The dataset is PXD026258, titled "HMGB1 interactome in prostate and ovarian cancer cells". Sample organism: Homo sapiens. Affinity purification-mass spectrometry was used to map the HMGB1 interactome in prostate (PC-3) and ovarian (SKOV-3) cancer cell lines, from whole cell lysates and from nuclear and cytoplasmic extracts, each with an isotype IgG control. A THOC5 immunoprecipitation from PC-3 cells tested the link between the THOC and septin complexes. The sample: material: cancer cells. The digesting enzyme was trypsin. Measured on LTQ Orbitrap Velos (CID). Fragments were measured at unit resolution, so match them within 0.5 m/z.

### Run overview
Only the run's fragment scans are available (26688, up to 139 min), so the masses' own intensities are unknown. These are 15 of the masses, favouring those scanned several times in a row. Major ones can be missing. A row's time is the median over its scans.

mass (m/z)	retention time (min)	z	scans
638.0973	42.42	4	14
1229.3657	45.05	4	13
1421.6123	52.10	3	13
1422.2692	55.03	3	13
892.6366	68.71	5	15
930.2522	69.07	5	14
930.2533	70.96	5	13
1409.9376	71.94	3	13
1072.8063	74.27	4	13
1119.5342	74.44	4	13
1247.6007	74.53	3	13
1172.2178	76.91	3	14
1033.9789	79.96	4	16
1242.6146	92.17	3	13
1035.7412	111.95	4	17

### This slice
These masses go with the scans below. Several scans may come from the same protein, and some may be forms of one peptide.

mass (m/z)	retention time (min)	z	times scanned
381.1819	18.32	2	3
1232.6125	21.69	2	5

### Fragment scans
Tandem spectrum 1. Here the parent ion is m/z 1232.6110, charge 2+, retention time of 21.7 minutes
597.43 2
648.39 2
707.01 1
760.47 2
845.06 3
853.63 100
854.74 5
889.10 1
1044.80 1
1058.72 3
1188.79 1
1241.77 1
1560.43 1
Best match: FSTLFQEQQKM(ox)NISQASVSFK, tentative
Protein: Zinc finger protein 510 (ZNF510, Q9Y2H8), if the peptide is right
What each peak is: [(853.63, "y8 or b7")]

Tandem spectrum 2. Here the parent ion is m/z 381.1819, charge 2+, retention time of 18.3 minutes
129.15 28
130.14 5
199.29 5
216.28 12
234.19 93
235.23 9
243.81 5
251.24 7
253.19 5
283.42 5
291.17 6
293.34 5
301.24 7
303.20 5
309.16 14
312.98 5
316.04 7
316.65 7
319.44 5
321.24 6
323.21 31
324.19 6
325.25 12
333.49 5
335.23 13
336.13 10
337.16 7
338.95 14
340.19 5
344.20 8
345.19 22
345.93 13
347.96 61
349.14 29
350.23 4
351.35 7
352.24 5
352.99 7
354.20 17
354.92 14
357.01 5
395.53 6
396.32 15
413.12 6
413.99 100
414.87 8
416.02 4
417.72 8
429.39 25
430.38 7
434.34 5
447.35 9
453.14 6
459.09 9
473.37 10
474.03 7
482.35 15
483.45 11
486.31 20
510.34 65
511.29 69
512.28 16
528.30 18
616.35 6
Best match: QERGGSQ, fair
Protein: CST complex subunit TEN1 (TEN1, Q86WV5), if the peptide is right
What each peak is: [(234.19, "y2"), (291.17, "y3"), (347.96, "y4"), (413.99, "b3"), (528.30, "b5"), (453.14, "b4-H2O"), (414.87, "b3 iso1")]

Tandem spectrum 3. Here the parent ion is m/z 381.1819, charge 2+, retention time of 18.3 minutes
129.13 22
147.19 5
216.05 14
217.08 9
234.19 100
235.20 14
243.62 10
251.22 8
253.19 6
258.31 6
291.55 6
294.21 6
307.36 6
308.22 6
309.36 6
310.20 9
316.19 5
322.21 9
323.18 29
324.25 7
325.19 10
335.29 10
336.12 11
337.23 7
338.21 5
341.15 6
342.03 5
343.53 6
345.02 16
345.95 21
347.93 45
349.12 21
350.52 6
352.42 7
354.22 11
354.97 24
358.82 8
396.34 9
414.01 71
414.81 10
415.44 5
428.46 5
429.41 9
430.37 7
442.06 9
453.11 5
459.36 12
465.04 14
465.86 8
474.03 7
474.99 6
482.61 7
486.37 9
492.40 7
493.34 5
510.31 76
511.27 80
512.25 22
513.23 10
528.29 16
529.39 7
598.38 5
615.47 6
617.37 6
Best match: QERGGSQ, good
Protein: CST complex subunit TEN1 (TEN1, Q86WV5)
What each peak is: [(147.19, "y1"), (234.19, "y2"), (347.93, "y4"), (414.01, "b3"), (528.29, "b5"), (216.05, "y2-H2O"), (453.11, "b4-H2O"), (510.31, "b5-H2O"), (529.39, "b5 iso1")]

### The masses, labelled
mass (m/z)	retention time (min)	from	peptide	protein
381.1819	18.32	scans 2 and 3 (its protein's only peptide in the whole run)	QERGGSQ	TEN1 (rests on one peptide)
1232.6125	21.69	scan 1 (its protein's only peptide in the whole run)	FSTLFQEQQKM(ox)NISQASVSFK (uncertain)	ZNF510, if the peptide is right (rests on one peptide)